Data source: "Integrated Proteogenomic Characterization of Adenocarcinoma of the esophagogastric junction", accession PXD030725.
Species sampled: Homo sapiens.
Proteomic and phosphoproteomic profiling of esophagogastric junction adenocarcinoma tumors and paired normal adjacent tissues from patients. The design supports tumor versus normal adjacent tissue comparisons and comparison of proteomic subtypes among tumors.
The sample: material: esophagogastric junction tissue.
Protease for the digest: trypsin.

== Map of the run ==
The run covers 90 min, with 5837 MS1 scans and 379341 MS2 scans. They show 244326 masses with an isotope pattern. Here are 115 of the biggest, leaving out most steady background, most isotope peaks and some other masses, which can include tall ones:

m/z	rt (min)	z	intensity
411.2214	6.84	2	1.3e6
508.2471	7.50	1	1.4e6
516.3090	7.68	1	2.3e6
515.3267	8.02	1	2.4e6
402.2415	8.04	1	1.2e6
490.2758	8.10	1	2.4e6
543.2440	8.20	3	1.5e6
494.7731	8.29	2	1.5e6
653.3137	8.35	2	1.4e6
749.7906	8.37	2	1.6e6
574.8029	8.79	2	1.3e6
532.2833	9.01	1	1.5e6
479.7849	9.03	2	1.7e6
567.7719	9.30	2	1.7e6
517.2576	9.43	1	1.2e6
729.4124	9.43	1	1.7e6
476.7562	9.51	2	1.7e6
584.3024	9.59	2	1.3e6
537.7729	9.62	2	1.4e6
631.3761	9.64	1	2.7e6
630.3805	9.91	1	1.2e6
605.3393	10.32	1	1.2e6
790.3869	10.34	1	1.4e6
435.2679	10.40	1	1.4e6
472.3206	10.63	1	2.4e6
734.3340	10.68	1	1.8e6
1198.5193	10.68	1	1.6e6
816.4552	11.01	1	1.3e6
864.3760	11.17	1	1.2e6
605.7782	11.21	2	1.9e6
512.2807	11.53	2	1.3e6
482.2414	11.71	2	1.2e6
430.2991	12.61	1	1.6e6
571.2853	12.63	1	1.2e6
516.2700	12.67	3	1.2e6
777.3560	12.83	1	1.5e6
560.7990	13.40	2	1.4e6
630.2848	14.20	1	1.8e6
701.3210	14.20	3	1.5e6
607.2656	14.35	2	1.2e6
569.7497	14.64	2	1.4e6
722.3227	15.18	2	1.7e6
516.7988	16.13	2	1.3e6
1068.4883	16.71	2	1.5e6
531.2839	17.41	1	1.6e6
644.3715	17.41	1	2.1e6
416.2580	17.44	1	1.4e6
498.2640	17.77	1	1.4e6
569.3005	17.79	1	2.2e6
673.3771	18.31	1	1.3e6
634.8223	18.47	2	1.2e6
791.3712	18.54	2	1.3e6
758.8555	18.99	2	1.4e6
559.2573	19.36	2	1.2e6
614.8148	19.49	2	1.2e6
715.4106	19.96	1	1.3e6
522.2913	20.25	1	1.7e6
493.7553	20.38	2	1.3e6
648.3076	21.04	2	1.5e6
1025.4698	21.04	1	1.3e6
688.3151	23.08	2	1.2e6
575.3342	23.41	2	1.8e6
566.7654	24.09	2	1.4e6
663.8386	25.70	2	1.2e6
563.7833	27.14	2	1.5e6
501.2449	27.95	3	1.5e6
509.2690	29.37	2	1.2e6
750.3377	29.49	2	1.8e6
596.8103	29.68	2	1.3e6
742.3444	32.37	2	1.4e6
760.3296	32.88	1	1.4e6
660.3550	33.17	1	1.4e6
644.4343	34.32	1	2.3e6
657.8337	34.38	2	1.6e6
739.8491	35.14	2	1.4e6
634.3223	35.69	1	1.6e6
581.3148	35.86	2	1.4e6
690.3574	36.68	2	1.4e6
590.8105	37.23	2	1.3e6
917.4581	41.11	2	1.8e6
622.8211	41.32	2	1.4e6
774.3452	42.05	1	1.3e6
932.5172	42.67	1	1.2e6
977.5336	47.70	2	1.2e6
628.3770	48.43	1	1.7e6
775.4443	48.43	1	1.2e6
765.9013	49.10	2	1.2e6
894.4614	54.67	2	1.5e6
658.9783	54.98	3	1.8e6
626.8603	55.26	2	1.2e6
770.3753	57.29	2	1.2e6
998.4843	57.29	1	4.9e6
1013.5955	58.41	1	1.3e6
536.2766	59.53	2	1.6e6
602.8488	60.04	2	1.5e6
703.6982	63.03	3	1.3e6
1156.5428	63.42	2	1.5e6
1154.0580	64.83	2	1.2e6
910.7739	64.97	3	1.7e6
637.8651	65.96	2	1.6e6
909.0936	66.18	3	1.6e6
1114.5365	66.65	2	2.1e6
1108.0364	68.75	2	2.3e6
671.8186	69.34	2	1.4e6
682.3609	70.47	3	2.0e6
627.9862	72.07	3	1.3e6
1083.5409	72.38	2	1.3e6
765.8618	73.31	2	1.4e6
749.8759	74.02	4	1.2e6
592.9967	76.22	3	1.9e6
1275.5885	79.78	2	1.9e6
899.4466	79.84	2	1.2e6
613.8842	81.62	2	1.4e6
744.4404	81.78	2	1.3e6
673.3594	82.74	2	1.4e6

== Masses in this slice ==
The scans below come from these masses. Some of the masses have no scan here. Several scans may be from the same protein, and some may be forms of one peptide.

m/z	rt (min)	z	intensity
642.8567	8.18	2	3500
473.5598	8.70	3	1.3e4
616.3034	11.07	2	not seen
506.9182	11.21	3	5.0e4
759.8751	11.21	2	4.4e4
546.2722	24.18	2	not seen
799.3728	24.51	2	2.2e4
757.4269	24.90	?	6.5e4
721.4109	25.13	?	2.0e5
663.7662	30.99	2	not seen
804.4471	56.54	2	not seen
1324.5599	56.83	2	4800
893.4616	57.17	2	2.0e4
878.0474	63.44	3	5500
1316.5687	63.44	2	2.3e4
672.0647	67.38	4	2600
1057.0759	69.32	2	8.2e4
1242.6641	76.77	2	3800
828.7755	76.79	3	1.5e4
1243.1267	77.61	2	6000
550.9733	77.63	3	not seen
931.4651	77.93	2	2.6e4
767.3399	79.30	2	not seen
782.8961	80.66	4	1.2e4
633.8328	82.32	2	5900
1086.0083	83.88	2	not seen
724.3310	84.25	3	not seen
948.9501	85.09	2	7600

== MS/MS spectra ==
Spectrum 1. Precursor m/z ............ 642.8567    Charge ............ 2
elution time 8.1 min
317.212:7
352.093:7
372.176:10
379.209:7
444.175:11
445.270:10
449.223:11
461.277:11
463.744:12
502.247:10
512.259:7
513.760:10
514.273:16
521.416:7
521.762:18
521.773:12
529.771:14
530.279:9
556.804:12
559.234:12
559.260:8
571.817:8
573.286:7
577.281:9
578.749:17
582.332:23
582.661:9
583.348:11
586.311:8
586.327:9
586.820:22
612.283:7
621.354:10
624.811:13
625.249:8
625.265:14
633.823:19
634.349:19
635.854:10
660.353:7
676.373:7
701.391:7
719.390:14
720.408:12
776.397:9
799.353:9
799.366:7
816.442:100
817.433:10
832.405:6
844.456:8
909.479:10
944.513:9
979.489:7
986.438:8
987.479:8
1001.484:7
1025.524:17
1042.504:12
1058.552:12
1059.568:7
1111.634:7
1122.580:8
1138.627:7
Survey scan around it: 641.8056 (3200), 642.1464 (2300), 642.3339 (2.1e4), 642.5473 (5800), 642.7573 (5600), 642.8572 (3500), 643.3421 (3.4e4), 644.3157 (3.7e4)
Possible peptides: {"LLNQPHHGAGIK": "very strong, 99%"}
From: Conserved oligomeric Golgi complex subunit 1 (COG1, Q8WTW3)
Fragment ions:
ion	m/z
y3 +GIK	317.21
y5 +GA	445.27
y6 +H	582.33
y7 +H	719.39
y8 +P	816.44
y9 +Q	944.51
y10 +N	1058.55
y10(2+)	529.77
y11(2+) +L	586.33
b10	1025.52
b11 +I	1138.63
parent-NH3(2+)	634.35
int(PHH)	372.18

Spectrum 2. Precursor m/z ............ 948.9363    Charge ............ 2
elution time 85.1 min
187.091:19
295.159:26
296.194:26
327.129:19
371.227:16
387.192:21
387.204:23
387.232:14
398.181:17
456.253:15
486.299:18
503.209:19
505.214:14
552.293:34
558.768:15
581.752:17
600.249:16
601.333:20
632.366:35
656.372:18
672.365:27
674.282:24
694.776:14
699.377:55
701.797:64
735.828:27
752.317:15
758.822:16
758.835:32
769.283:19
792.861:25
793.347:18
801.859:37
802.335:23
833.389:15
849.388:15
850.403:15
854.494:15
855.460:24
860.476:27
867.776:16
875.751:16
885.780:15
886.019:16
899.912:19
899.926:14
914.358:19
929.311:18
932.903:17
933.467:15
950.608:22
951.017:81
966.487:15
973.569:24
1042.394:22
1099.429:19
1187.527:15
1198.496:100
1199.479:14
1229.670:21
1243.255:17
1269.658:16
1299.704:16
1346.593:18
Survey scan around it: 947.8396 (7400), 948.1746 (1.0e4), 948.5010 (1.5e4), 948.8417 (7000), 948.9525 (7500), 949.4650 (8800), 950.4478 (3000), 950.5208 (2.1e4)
Possible peptides: {"ANPDPNC[Carbamidomethyl]C[Carbamidomethyl]LGVFGLSLY": "strong, 85%"}
From: Transformer-2 protein homolog beta (TRA2B, P62995)
Fragment ions:
ion	m/z
y2 +LY	295.16
y5 +GLS	552.29
y6 +F	699.38
y8 +GV	855.46
b7	769.28
b8 +C[Carbamidomethyl]	929.31
b9 +L	1042.39
b10 +G	1099.43
b11 +V	1198.50

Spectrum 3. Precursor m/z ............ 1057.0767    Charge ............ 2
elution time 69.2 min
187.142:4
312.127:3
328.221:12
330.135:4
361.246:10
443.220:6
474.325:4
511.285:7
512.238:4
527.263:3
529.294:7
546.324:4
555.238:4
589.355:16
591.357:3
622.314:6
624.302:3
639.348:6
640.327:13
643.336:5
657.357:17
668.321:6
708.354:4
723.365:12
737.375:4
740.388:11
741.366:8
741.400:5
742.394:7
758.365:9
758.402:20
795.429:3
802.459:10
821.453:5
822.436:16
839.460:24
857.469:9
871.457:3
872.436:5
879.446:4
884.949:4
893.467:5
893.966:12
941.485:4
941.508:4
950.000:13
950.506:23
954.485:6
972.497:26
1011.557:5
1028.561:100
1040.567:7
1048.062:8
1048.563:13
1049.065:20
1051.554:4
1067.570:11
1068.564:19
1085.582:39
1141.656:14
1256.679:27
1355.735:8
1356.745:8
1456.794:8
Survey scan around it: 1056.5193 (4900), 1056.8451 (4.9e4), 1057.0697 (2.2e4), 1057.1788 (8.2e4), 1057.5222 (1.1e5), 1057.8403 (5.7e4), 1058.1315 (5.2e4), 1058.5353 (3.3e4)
Possible peptides: {"TILSNQTVDIPENVDITLK": "very strong, 99%"}
From: Large ribosomal subunit protein uL6 (RPL9, P32969)
Fragment ions:
ion	m/z
y3 +TLK	361.25
y4 +I	474.33
y5 +D	589.36
y7 +NV	802.46
y9 +PE	1028.56
y10 +I	1141.66
y11 +D	1256.68
y12 +V	1355.74
y13 +T	1456.79
y16(2+) +SNQ	893.47
y17(2+) +L	950.00
b3 +TIL	328.22
b5 +SN	529.29
b6 +Q	657.36
b7 +T	758.40
b8 +V	857.47
b9 +D	972.50
b10 +I	1085.58
y16-NH3(2+)	884.95
y17-NH3(2+)	941.49
b5-H2O	511.29
b6-H2O	639.35
b6-NH3	640.33
b7-H2O	740.39
b7-NH3	741.37
b8-H2O	839.46
b9-H2O	954.49
b10-H2O	1067.57
b10-NH3	1068.56
a2	187.14
parent-H2O(2+)	1048.06
parent-NH3(2+)	1048.56
int(PENVD)	555.24
int(PENVDI)	668.32
y17(2+) 13C	950.51
parent-NH3(2+) 13C	1049.07
y12 13C	1356.75

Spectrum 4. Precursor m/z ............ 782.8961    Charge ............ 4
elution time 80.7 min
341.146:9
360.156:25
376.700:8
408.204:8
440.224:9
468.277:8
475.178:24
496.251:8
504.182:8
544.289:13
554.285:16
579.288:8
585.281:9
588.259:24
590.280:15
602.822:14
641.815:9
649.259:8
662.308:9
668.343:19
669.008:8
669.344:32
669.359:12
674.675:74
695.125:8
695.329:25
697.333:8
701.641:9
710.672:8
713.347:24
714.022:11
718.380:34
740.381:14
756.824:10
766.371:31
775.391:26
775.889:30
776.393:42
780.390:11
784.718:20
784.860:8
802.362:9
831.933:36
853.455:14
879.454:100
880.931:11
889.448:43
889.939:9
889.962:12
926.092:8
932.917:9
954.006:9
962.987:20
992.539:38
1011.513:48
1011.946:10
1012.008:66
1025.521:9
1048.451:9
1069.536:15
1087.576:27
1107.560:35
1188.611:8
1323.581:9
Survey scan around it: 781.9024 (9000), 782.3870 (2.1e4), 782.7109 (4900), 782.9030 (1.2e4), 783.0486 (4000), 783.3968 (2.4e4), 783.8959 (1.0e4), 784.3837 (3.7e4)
Possible peptides: {"VTDHLEALIDPFDLDVFTPHLNSNLHR": "very strong, 99%"}
From: Conserved oligomeric Golgi complex subunit 1 (COG1, Q8WTW3)
Fragment ions:
ion	m/z
y6	740.38
y7 +L	853.46
y9 +PH	1087.58
y9(2+)	544.29
y10 +T	1188.61
y11(2+) +F	668.34
y13(2+) +DV	775.39
y14(2+) +L	831.93
y15(2+) +D	889.45
y16(2+) +F	962.99
y17(2+) +P	1011.51
y17(3+)	674.68
b6	695.33
b7 +A	766.37
b8 +L	879.45
b8(2+)	440.22
b9 +I	992.54
b10 +D	1107.56
b10(2+)	554.29
b11(2+) +P	602.82
y15-NH3(2+)	880.93
int(DPF)	360.16
int(DPFD)	475.18
int(PFDLD)	588.26
y13(2+) 13C	775.89
y13(2+) 13C2	776.39
y17(2+) 13C	1012.01

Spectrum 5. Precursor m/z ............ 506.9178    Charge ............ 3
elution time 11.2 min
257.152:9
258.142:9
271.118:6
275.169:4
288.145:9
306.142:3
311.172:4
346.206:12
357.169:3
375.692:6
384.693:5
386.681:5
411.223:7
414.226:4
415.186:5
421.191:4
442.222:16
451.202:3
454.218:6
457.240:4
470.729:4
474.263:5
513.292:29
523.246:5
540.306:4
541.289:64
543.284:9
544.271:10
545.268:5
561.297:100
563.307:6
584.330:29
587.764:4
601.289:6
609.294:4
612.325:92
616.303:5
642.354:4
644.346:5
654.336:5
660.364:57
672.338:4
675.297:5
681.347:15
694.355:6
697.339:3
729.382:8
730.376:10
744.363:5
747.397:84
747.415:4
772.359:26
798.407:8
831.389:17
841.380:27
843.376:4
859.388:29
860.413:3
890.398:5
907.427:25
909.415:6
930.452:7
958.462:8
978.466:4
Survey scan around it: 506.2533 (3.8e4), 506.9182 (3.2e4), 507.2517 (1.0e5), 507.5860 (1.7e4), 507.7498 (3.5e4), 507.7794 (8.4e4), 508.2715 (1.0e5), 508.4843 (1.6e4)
Possible peptides: {"MRPGVAC[Carbamidomethyl]SVSQAQK": "very strong, 99%"}
From: Large ribosomal subunit protein uL6 (RPL9, P32969)
Fragment ions:
ion	m/z
y2 +QK	275.17
y3 +A	346.21
y4 +Q	474.26
y5 +S	561.30
y6 +V	660.36
y7 +S	747.40
y8 +C[Carbamidomethyl]	907.43
y8(2+)	454.22
y9 +A	978.47
y12(2+) +PGV	616.30
y13(2+) +R	694.36
b2 +MR	288.15
b4 +PG	442.22
b5 +V	541.29
b6 +A	612.33
b7 +C[Carbamidomethyl]	772.36
b7(2+)	386.68
b8 +S	859.39
b9 +V	958.46
b10(2+) +S	523.25
y2-NH3	258.14
y4-NH3	457.24
y5-H2O	543.28
y5-NH3	544.27
y6-H2O	642.35
y7-H2O	729.38
y7-NH3	730.38
y8-NH3	890.40
b2-NH3	271.12
b8-H2O	841.38
b8-H2O(2+)	421.19
b9-H2O(2+)	470.73
a4	414.23
a5	513.29
a6	584.33
a7	744.36
a8	831.39

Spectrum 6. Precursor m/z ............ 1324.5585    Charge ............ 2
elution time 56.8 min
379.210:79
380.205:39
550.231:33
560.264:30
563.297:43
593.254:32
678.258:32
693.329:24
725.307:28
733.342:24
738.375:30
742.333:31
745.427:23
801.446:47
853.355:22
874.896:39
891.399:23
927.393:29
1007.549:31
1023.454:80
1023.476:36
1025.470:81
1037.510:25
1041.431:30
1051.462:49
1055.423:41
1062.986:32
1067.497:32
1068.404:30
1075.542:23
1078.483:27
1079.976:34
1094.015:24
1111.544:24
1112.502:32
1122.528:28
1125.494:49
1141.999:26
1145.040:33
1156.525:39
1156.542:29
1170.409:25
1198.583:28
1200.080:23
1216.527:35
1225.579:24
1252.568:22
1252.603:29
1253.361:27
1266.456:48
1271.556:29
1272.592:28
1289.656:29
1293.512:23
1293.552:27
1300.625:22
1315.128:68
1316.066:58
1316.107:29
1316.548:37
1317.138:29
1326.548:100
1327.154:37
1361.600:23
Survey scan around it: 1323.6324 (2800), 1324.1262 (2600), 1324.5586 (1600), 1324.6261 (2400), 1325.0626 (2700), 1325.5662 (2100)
Possible peptides: {"ESFEGQM[Oxidation]TEDNIEVGIC[Carbamidomethyl]NEAGFR": "strong, 90%"}
From: Proteasome subunit alpha type-2 (PSMA2, P25787)
Fragment ions:
ion	m/z
y3 +GFR	379.21
y6 +NEA	693.33
y7 +C[Carbamidomethyl]	853.36
y9 +GI	1023.48
y10 +V	1122.53
y19(2+)	1078.48
y21(2+) +FE	1216.53
b10	1170.41
y18-NH3(2+)	1041.43
b11-H2O	1266.46
parent-NH3(2+)	1316.07

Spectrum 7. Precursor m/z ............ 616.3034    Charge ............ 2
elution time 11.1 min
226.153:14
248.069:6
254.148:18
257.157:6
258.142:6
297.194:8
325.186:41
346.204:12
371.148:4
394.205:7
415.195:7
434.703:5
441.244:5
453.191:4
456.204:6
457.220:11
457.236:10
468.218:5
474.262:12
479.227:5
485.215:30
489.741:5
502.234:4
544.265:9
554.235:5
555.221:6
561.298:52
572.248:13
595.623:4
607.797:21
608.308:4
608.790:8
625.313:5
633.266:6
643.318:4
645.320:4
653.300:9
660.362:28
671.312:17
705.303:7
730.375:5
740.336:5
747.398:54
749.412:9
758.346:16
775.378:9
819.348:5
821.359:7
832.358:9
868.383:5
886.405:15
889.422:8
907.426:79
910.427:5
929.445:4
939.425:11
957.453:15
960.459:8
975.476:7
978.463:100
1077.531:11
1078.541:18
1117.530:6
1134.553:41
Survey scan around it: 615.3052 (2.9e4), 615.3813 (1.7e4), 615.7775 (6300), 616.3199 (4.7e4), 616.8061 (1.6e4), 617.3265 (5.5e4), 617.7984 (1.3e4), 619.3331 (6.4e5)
Relative to scan 5, this peptide measures about 287.14 Da lighter. The peaks in common include scan 5's y3, y4, y5, y6, y7, y8 and y9. Moved by the same mass: that scan's b5 to 254.15 (b3 here), b6 to 325.19 (b4 here), b7 to 485.22 (b5 here), b8 to 572.25 (b6 here), b9 to 671.31 (b7 here).
Possible peptides: {"PGVAC[Carbamidomethyl]SVSQAQK": "very strong, 99%"}
From: Large ribosomal subunit protein uL6 (RPL9, P32969)
Fragment ions:
ion	m/z
y3 +AQK	346.20
y4 +Q	474.26
y5 +S	561.30
y6 +V	660.36
y7 +S	747.40
y8 +C[Carbamidomethyl]	907.43
y9 +A	978.46
y9(2+)	489.74
y10 +V	1077.53
y11 +G	1134.55
b3 +PGV	254.15
b4 +A	325.19
b5 +C[Carbamidomethyl]	485.22
b6 +S	572.25
b7 +V	671.31
b8 +S	758.35
b9 +Q	886.41
b10 +A	957.45
y2-NH3	258.14
y4-NH3	457.24
y5-NH3	544.27
y7-NH3	730.38
y8-H2O	889.42
y9-H2O	960.46
y11-NH3	1117.53
b6-H2O	554.24
b7-H2O	653.30
b8-H2O	740.34
b9-H2O	868.38
b10-H2O	939.43
a3	226.15
a5	457.22
a7	643.32
a10	929.45
parent-NH3(2+)	607.80
int(C[Carbamidomethyl]S)	248.07
int(SQAQ)	415.20

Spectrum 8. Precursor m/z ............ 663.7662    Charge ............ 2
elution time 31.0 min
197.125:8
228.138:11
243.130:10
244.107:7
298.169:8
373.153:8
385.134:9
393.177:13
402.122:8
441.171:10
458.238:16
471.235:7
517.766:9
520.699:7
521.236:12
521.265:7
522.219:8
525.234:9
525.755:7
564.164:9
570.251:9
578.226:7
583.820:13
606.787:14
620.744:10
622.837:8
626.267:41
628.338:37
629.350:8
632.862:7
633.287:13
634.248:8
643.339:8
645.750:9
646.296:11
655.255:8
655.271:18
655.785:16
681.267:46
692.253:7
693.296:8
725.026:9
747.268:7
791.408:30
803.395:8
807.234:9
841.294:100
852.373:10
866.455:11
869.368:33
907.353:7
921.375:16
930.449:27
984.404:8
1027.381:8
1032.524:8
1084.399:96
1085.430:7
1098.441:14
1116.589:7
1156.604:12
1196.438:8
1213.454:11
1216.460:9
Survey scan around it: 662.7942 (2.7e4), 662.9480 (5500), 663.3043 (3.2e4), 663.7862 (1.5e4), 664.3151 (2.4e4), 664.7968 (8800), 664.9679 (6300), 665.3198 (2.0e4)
Possible peptides: {"LEGWC[Carbamidomethyl]C[Carbamidomethyl]QMDK": "very strong, 99%"}
From: Disks large-associated protein 4 (DLGAP4, Q9Y2H0)
Fragment ions:
ion	m/z
y3 +MDK	393.18
y4 +Q	521.24
y5 +C[Carbamidomethyl]	681.27
y6 +C[Carbamidomethyl]	841.29
y7 +W	1027.38
y8 +G	1084.40
y9 +E	1213.45
b2 +LE	243.13
parent-NH3(2+)	655.26
int(GWC[Carbamidomethyl]C[Carbamidomethyl])	564.16

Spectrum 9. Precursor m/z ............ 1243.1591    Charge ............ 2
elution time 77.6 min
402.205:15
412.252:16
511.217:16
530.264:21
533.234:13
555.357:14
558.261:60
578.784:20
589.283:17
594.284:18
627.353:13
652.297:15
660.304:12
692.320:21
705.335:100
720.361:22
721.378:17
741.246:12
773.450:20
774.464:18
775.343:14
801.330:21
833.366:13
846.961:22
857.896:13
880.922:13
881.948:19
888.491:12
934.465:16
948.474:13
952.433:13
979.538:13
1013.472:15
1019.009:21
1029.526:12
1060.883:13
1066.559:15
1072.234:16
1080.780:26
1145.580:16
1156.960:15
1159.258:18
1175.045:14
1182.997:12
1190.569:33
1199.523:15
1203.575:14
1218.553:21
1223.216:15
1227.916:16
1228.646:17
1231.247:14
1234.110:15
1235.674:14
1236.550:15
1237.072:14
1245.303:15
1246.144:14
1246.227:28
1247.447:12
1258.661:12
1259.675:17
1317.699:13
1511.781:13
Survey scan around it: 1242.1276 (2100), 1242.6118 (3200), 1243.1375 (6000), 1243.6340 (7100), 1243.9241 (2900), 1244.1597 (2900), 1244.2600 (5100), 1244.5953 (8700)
Possible peptides: {"SVYAHFPINVVIQEN[Deamidated]GSLVEIR": "strong, 90%"}
From: Large ribosomal subunit protein uL6 (RPL9, P32969)
Fragment ions:
ion	m/z
y7	773.45
y10 +QEN[Deamidated]	1145.58
y11 +I	1258.66
b5	558.26
b6 +F	705.34
y11 13C	1259.68

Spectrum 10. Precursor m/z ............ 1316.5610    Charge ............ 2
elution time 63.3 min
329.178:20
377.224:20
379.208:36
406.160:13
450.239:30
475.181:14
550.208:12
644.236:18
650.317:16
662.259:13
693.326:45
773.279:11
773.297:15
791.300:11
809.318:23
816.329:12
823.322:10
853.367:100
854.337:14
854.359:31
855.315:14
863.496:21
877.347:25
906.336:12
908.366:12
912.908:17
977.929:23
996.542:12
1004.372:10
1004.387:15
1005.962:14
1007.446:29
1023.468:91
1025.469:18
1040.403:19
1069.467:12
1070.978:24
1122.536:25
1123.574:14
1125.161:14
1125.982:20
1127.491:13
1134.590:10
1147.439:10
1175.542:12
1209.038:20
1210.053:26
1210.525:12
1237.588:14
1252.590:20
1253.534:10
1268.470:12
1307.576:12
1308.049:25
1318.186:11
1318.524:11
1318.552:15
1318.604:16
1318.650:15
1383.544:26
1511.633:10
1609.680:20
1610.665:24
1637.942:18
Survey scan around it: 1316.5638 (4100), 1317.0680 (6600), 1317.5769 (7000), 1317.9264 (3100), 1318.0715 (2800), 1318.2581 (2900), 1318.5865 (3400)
Relative to scan 6, this peptide measures about 16.00 Da lighter. Shared peaks include scan 6's y3, y6, y7, y9 and y10.
Possible peptides: {"ESFEGQMTEDNIEVGIC[Carbamidomethyl]NEAGFR": "strong, 90%"}
From: Proteasome subunit alpha type-2 (PSMA2, P25787)
Fragment ions:
ion	m/z
y3 +GFR	379.21
y4 +A	450.24
y6 +NE	693.33
y7 +C[Carbamidomethyl]	853.37
y9 +GI	1023.47
y10 +V	1122.54
y17(2+)	977.93
b5	550.21
b7 +QM	809.32
b11	1268.47
b14 +IEV	1609.68
y20-H2O(2+)	1125.98
b4-H2O	475.18
b7-H2O	791.30
parent-H2O(2+)	1307.58
parent-NH3(2+)	1308.05

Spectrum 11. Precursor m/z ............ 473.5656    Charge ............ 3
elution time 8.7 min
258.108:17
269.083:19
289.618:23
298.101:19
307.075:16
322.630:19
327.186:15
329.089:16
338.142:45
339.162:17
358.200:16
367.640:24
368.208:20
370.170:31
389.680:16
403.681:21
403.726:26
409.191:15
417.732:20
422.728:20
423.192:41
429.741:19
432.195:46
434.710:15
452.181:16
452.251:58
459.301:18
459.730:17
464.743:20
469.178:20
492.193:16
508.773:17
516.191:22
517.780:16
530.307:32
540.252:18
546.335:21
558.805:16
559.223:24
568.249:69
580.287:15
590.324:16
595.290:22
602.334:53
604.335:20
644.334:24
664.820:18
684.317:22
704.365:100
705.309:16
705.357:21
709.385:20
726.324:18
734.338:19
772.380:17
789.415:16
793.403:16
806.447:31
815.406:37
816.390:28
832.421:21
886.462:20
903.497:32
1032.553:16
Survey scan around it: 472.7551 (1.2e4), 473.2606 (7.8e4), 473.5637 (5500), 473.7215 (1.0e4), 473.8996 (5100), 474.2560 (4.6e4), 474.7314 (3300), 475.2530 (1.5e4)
Possible peptides: not identified

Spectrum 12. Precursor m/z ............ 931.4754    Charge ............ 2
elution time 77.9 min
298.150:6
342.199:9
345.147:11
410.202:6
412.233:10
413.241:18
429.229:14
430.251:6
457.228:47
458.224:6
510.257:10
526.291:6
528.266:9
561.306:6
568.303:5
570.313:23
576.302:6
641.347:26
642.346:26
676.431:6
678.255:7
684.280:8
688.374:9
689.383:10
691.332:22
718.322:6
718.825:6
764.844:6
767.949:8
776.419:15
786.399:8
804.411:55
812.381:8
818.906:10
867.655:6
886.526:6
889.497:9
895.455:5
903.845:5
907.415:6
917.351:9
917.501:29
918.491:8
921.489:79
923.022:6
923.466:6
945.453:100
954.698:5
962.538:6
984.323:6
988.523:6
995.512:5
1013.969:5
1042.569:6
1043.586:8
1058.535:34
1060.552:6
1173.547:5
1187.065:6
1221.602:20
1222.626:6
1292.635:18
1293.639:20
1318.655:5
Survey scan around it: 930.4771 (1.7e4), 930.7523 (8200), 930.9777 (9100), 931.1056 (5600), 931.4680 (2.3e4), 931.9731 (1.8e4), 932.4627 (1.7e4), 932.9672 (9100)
Possible peptides: {"LDDLLAYLPSDDSSLPK": "strong, 90%"}
From: Conserved oligomeric Golgi complex subunit 1 (COG1, Q8WTW3)
Fragment ions:
ion	m/z
y9	945.45
y10 +L	1058.54
y11 +Y	1221.60
y12 +A	1292.64
b4	457.23
b5 +L	570.31
b6 +A	641.35
b7 +Y	804.41
b8 +L	917.50
b7-H2O	786.40
a7	776.42
a8	889.50
int(DLLA)	413.24
y12 13C	1293.64

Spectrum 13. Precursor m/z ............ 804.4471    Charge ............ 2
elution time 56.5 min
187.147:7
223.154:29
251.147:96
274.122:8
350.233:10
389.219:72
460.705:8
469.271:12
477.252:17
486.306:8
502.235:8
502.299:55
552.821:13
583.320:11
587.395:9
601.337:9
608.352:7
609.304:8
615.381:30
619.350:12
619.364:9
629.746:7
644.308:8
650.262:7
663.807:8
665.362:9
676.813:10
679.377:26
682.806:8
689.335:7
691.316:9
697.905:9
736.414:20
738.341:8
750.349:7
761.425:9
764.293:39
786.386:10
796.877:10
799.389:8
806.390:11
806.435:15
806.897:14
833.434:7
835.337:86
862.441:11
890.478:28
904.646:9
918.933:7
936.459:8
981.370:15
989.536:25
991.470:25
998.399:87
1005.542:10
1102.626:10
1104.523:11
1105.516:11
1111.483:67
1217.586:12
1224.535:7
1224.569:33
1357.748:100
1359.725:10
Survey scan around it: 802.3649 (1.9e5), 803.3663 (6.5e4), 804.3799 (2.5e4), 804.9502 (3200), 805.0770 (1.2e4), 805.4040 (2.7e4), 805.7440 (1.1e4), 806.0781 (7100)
Possible peptides: {"HLPASIVEFQPTLR": "strong, 90%"}
From: Conserved oligomeric Golgi complex subunit 1 (COG1, Q8WTW3)
Fragment ions:
ion	m/z
y4	486.31
y6 +FQ	761.43
y7 +E	890.48
y8 +V	989.54
y9 +I	1102.63
y12 +PAS	1357.75
y12(2+)	679.38
b2 +HL	251.15
b6	619.35
y4-NH3	469.27
b6-H2O	601.34
a2	223.15

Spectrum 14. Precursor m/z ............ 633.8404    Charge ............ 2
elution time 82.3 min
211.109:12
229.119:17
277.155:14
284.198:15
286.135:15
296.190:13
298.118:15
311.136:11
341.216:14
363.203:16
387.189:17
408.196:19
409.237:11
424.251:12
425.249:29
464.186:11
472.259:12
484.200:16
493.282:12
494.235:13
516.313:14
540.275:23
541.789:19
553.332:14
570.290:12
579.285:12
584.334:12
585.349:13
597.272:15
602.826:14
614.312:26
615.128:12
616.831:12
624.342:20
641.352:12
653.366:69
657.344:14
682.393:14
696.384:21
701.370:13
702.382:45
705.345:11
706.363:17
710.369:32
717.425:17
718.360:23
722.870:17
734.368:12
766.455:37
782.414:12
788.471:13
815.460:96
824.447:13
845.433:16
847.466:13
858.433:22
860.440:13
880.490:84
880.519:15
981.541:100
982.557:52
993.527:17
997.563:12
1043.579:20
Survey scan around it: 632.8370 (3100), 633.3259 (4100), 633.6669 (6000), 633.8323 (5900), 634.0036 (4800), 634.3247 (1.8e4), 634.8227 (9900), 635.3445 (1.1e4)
Possible peptides: {"N[Deamidated]GITNLLMYVK": "strong, 95%"}
From: Conserved oligomeric Golgi complex subunit 1 (COG1, Q8WTW3)
Fragment ions:
ion	m/z
y3 +YVK	409.24
y4 +M	540.28
y5 +L	653.37
y6 +L	766.46
y7 +N	880.49
y8 +T	981.54
b3 +N[Deamidated]GI	286.14
b4 +T	387.19
b6 +NL	614.31
b8 +LM	858.43
b5-NH3	484.20
b6-NH3	597.27
b7-NH3	710.37
int(NLL)	341.22
int(NLLM)	472.26

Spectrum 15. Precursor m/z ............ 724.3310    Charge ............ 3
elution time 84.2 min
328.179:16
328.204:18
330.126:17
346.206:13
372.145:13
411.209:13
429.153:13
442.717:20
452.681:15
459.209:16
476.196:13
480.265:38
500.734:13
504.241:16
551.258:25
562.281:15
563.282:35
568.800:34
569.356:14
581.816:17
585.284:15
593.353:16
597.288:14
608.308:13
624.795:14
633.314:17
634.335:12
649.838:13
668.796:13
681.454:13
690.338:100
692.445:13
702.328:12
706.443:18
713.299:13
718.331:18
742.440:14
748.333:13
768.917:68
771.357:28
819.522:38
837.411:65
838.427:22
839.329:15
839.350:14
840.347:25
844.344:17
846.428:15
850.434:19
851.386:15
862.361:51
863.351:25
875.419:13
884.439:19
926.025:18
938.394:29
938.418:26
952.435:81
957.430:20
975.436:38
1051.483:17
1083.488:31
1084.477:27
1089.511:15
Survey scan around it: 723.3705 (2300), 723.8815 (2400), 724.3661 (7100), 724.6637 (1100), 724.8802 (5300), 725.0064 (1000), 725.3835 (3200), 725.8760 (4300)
Possible peptides: {"TASEELAC[Carbamidomethyl]LLMDFGADTQAK": "very strong, 99%"}
From: Ankyrin repeat and SOCS box protein 9 (ASB9, Q96DX5)
Fragment ions:
ion	m/z
y3 +QAK	346.21
y5 +DT	562.28
y6 +A	633.31
y7 +G	690.34
y8 +F	837.41
y9 +D	952.44
y10 +M	1083.49
b7	702.33
b8 +C[Carbamidomethyl]	862.36
b9 +L	975.44
b8-H2O	844.34
b9-H2O	957.43
parent-H2O(3+)	718.33
int(SEEL)	459.21

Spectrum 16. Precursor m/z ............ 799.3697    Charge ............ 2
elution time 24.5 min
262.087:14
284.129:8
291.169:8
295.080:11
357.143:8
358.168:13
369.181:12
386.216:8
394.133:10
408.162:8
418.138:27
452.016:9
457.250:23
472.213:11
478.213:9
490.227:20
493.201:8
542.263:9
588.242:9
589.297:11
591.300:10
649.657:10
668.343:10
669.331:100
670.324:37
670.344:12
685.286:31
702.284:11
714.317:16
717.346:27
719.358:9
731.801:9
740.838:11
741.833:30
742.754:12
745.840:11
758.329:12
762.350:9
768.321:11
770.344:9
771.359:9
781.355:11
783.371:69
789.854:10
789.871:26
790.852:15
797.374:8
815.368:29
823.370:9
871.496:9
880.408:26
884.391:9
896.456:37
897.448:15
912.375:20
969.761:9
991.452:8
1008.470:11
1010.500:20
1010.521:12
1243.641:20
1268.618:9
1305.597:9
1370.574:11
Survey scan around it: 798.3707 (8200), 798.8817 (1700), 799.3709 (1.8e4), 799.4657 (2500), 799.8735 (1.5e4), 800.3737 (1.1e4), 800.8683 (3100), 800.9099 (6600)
Possible peptides: {"GLC[Carbamidomethyl]EQNLNPDANPR": "very strong, 99%"}
From: Disks large-associated protein 4 (DLGAP4, Q9Y2H0)
Fragment ions:
ion	m/z
y3 +NPR	386.22
y4 +A	457.25
y6 +PD	669.33
y7 +N	783.37
y8 +L	896.46
y9 +N	1010.50
y12(2+) +C[Carbamidomethyl]EQ	714.32
b5	588.24
b6 +N	702.28
b7 +L	815.37
y13-NH3(2+)	762.35
parent-NH3(2+)	790.85
int(C[Carbamidomethyl]EQ)	418.14

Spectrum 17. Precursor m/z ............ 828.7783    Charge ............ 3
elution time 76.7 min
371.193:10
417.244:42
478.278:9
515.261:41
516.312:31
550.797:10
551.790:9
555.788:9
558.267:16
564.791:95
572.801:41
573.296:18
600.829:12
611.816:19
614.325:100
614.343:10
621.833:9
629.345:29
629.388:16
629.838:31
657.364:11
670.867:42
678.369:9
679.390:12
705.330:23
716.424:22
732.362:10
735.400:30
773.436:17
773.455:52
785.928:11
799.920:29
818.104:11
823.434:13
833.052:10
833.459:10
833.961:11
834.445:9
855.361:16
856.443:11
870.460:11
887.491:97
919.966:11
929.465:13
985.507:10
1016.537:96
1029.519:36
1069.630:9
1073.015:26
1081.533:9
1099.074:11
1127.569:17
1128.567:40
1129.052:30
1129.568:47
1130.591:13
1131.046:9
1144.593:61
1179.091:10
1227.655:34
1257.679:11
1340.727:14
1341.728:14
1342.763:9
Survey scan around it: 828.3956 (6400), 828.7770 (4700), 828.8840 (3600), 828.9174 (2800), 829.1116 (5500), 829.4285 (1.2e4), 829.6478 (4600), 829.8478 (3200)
Against scan 9, the neutral mass is about 0.99 Da lighter. The peaks in common include scan 9's b5, b6 and y7. Shifted by that mass: scan 9's y10 to 1144.59, y11 to 1257.68.
Possible peptides: {"SVYAHFPINVVIQENGSLVEIR": "very strong, 99%"}
From: Large ribosomal subunit protein uL6 (RPL9, P32969)
Fragment ions:
ion	m/z
y3 +EIR	417.24
y4 +V	516.31
y5 +L	629.39
y6 +S	716.42
y7 +G	773.46
y8 +N	887.49
y9 +E	1016.54
y10 +Q	1144.59
y10(2+)	572.80
y11 +I	1257.68
y11(2+)	629.35
b5	558.27
b6 +F	705.33
b9 +PIN	1029.52
b9(2+)	515.26
b10 +V	1128.57
b10(2+)	564.79
b11 +V	1227.66
b11(2+)	614.33
b12 +I	1340.73
b12(2+)	670.87
b15(2+) +QEN	856.44
b20(2+)	1099.07
y8-NH3	870.46
y10-NH3	1127.57
y15-NH3(2+)	833.46
b10-H2O(2+)	555.79
b17-NH3(2+)	919.97
int(IQE)	371.19
y15-NH3(2+) 13C	833.96
b10 13C	1129.57
b12 13C	1341.73

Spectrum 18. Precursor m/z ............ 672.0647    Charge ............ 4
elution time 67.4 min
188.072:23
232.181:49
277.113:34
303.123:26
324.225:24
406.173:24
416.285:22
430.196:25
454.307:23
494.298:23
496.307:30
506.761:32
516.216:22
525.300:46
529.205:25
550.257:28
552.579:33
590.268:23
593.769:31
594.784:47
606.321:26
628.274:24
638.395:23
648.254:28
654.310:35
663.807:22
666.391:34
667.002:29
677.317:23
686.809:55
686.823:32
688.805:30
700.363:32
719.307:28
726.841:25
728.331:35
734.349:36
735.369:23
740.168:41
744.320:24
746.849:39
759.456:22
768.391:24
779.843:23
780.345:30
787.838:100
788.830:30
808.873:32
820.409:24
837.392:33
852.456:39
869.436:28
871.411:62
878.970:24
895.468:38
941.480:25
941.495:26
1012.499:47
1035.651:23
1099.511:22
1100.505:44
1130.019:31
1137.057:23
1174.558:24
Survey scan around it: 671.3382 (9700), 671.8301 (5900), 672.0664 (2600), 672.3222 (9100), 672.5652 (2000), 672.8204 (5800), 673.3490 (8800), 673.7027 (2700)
Possible peptides: {"LLSNPLMGDAVSDWSPMHEAAIHGH": "strong, 90%"}
From: Ankyrin repeat and SOCS box protein 9 (ASB9, Q96DX5)
Fragment ions:
ion	m/z
y7	734.35
y8 +H	871.41
y10 +PM	1099.51
y10(2+)	550.26
y11(2+) +S	593.77
y12(2+) +W	686.81
y13(2+) +D	744.32
y14(2+) +S	787.84
y15(2+) +V	837.39
b5	525.30
b6 +L	638.40
b9 +MGD	941.48
b10 +A	1012.50

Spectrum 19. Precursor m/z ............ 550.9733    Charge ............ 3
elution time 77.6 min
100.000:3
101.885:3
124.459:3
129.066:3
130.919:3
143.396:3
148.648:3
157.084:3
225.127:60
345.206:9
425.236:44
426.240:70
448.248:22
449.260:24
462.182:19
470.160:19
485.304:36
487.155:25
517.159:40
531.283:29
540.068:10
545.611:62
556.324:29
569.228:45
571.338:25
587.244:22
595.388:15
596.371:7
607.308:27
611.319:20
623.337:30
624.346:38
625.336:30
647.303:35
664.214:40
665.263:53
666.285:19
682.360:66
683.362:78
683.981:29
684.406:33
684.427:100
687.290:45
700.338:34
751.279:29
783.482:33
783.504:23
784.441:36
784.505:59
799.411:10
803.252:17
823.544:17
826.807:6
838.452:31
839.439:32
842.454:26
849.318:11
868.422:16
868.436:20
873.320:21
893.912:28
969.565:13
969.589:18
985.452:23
Possible peptides: {"VAPVEWRKGPENLR": "strong, 85%"}
From: Isoform 5 of Obscurin (OBSCN, Q5VST9-6) (or a close relative)
Fragment ions:
ion	m/z
y4	531.28
y8	969.57
b6	682.36
b7 +R	838.45
b11(2+)	625.34
y5-NH3	611.32
y11-H2O(2+)	683.36

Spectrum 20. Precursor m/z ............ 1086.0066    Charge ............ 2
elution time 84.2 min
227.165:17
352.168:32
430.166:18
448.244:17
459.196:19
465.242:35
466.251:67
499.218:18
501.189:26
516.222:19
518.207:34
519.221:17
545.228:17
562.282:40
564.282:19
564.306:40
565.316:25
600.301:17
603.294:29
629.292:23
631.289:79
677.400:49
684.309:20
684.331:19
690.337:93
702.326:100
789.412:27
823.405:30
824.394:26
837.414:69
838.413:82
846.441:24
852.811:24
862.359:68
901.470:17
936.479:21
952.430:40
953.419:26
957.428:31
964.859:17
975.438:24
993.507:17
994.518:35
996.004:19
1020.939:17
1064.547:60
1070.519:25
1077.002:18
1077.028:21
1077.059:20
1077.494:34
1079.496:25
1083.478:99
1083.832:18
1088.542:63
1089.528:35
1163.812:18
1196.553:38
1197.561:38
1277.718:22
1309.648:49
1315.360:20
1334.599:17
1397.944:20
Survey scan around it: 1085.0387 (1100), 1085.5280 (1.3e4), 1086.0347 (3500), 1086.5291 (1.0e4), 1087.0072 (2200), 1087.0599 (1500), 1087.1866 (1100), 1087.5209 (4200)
The same neutral mass as scan 15, at another charge and at about the same time. Shared peaks include that scan's b7, b8, b9, y5, y7, y8, y9 and y10.
Possible peptides: {"TASEELAC[Carbamidomethyl]LLMDFGADTQAK": "very strong, 99%"}
From: Ankyrin repeat and SOCS box protein 9 (ASB9, Q96DX5)
Fragment ions:
ion	m/z
y5	562.28
y7 +GA	690.34
y8 +F	837.41
y9 +D	952.43
y10 +M	1083.48
y11 +L	1196.55
y12 +L	1309.65
b5	518.21
b6 +L	631.29
b7 +A	702.33
b8 +C[Carbamidomethyl]	862.36
b9 +L	975.44
b10 +L	1088.54
b12 +MD	1334.60
b7-H2O	684.31
b9-H2O	957.43
b10-H2O	1070.52
a6	603.29
parent-H2O(2+)	1077.00
parent-NH3(2+)	1077.49
y11 13C	1197.56
Likely interfering peptide: FGFIVIDGSGALFGTLQGNTR (2+), giving b6 677.40, y8 846.44, b9 936.48, b10 993.51

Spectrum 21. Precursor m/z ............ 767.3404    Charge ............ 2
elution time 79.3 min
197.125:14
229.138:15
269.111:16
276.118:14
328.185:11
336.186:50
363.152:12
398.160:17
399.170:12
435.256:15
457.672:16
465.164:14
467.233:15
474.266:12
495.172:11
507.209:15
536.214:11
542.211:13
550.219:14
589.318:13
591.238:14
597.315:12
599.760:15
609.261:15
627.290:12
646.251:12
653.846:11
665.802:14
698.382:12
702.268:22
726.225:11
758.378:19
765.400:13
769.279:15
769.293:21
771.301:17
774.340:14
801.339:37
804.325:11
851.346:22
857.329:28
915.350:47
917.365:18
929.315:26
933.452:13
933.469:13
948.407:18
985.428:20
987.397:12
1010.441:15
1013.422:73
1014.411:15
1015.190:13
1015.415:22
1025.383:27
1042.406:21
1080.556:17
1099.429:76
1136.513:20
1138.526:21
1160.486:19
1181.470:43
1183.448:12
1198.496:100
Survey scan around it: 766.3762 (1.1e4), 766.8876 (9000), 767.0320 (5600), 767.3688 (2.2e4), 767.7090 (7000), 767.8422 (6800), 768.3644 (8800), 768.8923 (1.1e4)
Against scan 2, this peptide measures about 363.19 Da lighter. Recurring here: that scan's b7, b8, b9, b10 and b11. Moved by the same mass: scan 2's y6 to 336.19 (y3 here).
Possible peptides: {"ANPDPNC[Carbamidomethyl]C[Carbamidomethyl]LGVFGL": "very strong, 99%"}
From: Transformer-2 protein homolog beta (TRA2B, P62995)
Fragment ions:
ion	m/z
y3 +FGL	336.19
y4 +V	435.26
y7 +C[Carbamidomethyl]LG	765.40
y10 +PNC[Carbamidomethyl]	1136.51
b4	398.16
b6 +PN	609.26
b7 +C[Carbamidomethyl]	769.29
b8 +C[Carbamidomethyl]	929.32
b9 +L	1042.41
b10 +G	1099.43
b11 +V	1198.50
b9-NH3	1025.38
b11-NH3	1181.47
a9	1014.41
int(PNC[Carbamidomethyl]C[Carbamidomethyl]LG)	702.27

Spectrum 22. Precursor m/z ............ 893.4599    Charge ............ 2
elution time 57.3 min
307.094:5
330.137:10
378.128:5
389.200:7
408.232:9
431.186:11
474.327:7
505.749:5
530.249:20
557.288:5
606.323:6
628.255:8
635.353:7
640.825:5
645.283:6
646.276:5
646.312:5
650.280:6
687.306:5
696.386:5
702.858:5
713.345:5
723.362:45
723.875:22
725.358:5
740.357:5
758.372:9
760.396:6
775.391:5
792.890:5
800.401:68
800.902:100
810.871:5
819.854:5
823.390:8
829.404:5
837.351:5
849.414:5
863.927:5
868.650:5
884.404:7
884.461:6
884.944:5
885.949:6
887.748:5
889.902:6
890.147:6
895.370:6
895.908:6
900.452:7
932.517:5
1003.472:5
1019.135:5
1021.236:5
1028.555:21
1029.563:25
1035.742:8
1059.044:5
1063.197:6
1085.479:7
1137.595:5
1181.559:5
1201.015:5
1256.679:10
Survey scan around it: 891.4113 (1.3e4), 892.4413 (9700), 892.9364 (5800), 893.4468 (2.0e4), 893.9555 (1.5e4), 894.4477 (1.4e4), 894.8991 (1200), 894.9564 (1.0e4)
Relative to scan 3, the neutral mass is about 327.23 Da lighter. Recurring here: that scan's y4, y9 and y11.
Possible peptides: {"SNQTVDIPENVDITLK": "moderate, 80%"}
From: Large ribosomal subunit protein uL6 (RPL9, P32969), if the peptide is right
Fragment ions:
ion	m/z
y4	474.33
y9	1028.56
y11 +DI	1256.68
b3 +SNQ	330.14
b4 +T	431.19
b5 +V	530.25
b6 +D	645.28
b7 +I	758.37
b6-NH3	628.26
b7-H2O	740.36
parent-H2O(2+)	884.46
parent-NH3(2+)	884.94
y9 13C	1029.56

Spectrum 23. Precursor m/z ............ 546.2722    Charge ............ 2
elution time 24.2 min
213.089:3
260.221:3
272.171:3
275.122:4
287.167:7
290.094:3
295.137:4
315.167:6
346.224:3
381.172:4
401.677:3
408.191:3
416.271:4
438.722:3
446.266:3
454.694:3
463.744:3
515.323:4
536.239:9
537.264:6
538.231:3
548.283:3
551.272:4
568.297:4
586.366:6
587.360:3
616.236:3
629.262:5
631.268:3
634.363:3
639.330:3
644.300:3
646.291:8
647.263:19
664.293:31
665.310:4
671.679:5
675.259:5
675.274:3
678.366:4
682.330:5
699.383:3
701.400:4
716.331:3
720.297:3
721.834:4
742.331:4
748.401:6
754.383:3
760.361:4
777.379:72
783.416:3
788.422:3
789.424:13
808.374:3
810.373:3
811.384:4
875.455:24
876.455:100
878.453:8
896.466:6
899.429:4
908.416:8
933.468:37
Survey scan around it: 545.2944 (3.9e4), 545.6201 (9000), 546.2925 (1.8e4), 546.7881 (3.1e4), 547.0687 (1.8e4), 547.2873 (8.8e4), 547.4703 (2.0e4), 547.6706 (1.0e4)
Possible peptides: {"GTGVLQEEMK": "very strong, 99%"}
From: Conserved oligomeric Golgi complex subunit 1 (COG1, Q8WTW3)
Fragment ions:
ion	m/z
y4	536.24
y5 +Q	664.29
y6 +L	777.38
y7 +V	876.46
y7(2+)	438.72
y8 +G	933.47
b4	315.17
y5-H2O	646.29
y5-NH3	647.26
y6-NH3	760.36
parent-H2O(2+)	537.26

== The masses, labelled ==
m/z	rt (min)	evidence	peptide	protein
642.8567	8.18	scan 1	LLNQPHHGAGIK	COG1
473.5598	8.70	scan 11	no label	-
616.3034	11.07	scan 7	PGVAC[Carbamidomethyl]SVSQAQK	RPL9
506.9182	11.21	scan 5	MRPGVAC[Carbamidomethyl]SVSQAQK	RPL9
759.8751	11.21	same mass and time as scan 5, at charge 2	MRPGVAC[Carbamidomethyl]SVSQAQK	RPL9
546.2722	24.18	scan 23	GTGVLQEEMK	COG1
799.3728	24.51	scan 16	GLC[Carbamidomethyl]EQNLNPDANPR	DLGAP4
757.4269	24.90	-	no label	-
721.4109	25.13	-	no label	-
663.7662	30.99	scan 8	LEGWC[Carbamidomethyl]C[Carbamidomethyl]QMDK	DLGAP4
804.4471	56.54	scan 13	HLPASIVEFQPTLR	COG1
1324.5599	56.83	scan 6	ESFEGQM[Oxidation]TEDNIEVGIC[Carbamidomethyl]NEAGFR	PSMA2
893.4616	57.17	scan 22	SNQTVDIPENVDITLK (uncertain)	RPL9, if the peptide is right
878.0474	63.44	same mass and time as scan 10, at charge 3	ESFEGQMTEDNIEVGIC[Carbamidomethyl]NEAGFR	PSMA2
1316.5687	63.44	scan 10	ESFEGQMTEDNIEVGIC[Carbamidomethyl]NEAGFR	PSMA2
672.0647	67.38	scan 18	LLSNPLMGDAVSDWSPMHEAAIHGH	ASB9
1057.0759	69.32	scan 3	TILSNQTVDIPENVDITLK	RPL9
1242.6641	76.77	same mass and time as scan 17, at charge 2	SVYAHFPINVVIQENGSLVEIR	RPL9
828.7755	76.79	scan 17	SVYAHFPINVVIQENGSLVEIR	RPL9
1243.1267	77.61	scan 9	SVYAHFPINVVIQEN[Deamidated]GSLVEIR	RPL9
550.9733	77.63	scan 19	VAPVEWRKGPENLR	OBSCN (or a close relative)
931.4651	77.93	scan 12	LDDLLAYLPSDDSSLPK	COG1
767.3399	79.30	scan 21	ANPDPNC[Carbamidomethyl]C[Carbamidomethyl]LGVFGL	TRA2B
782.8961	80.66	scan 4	VTDHLEALIDPFDLDVFTPHLNSNLHR	COG1
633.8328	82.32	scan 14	N[Deamidated]GITNLLMYVK	COG1
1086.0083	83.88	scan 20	TASEELAC[Carbamidomethyl]LLMDFGADTQAK	ASB9
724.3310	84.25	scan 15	TASEELAC[Carbamidomethyl]LLMDFGADTQAK	ASB9
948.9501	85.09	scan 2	ANPDPNC[Carbamidomethyl]C[Carbamidomethyl]LGVFGLSLY	TRA2B

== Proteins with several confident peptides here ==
- Scans 1, 4, 12, 13, 14 and 23: 6 peptides of Conserved oligomeric Golgi complex subunit 1 (COG1, Q8WTW3). These scans cover residues 241-252, 307-316, 323-336, 364-374, 529-545 and 841-867 of its 980 residues.
- Scans 2 and 21: 2 peptides of Transformer-2 protein homolog beta (TRA2B, P62995). These scans cover residues 112-128 of its 288 residues.
- Scans 3, 5, 7, 9 and 17: 4 peptides of Large ribosomal subunit protein uL6 (RPL9, P32969). These scans cover residues 3-21, 94-115 and 128-141 of its 192 residues. Scan 22 may belong here too.
- Scans 8 and 16: 2 peptides of Disks large-associated protein 4 (DLGAP4, Q9Y2H0). These scans cover residues 818-827 and 862-875 of its 992 residues.
- Scans 15, 18 and 20: 2 peptides of Ankyrin repeat and SOCS box protein 9 (ASB9, Q96DX5). These scans cover residues 24-48 and 209-228 of its 294 residues.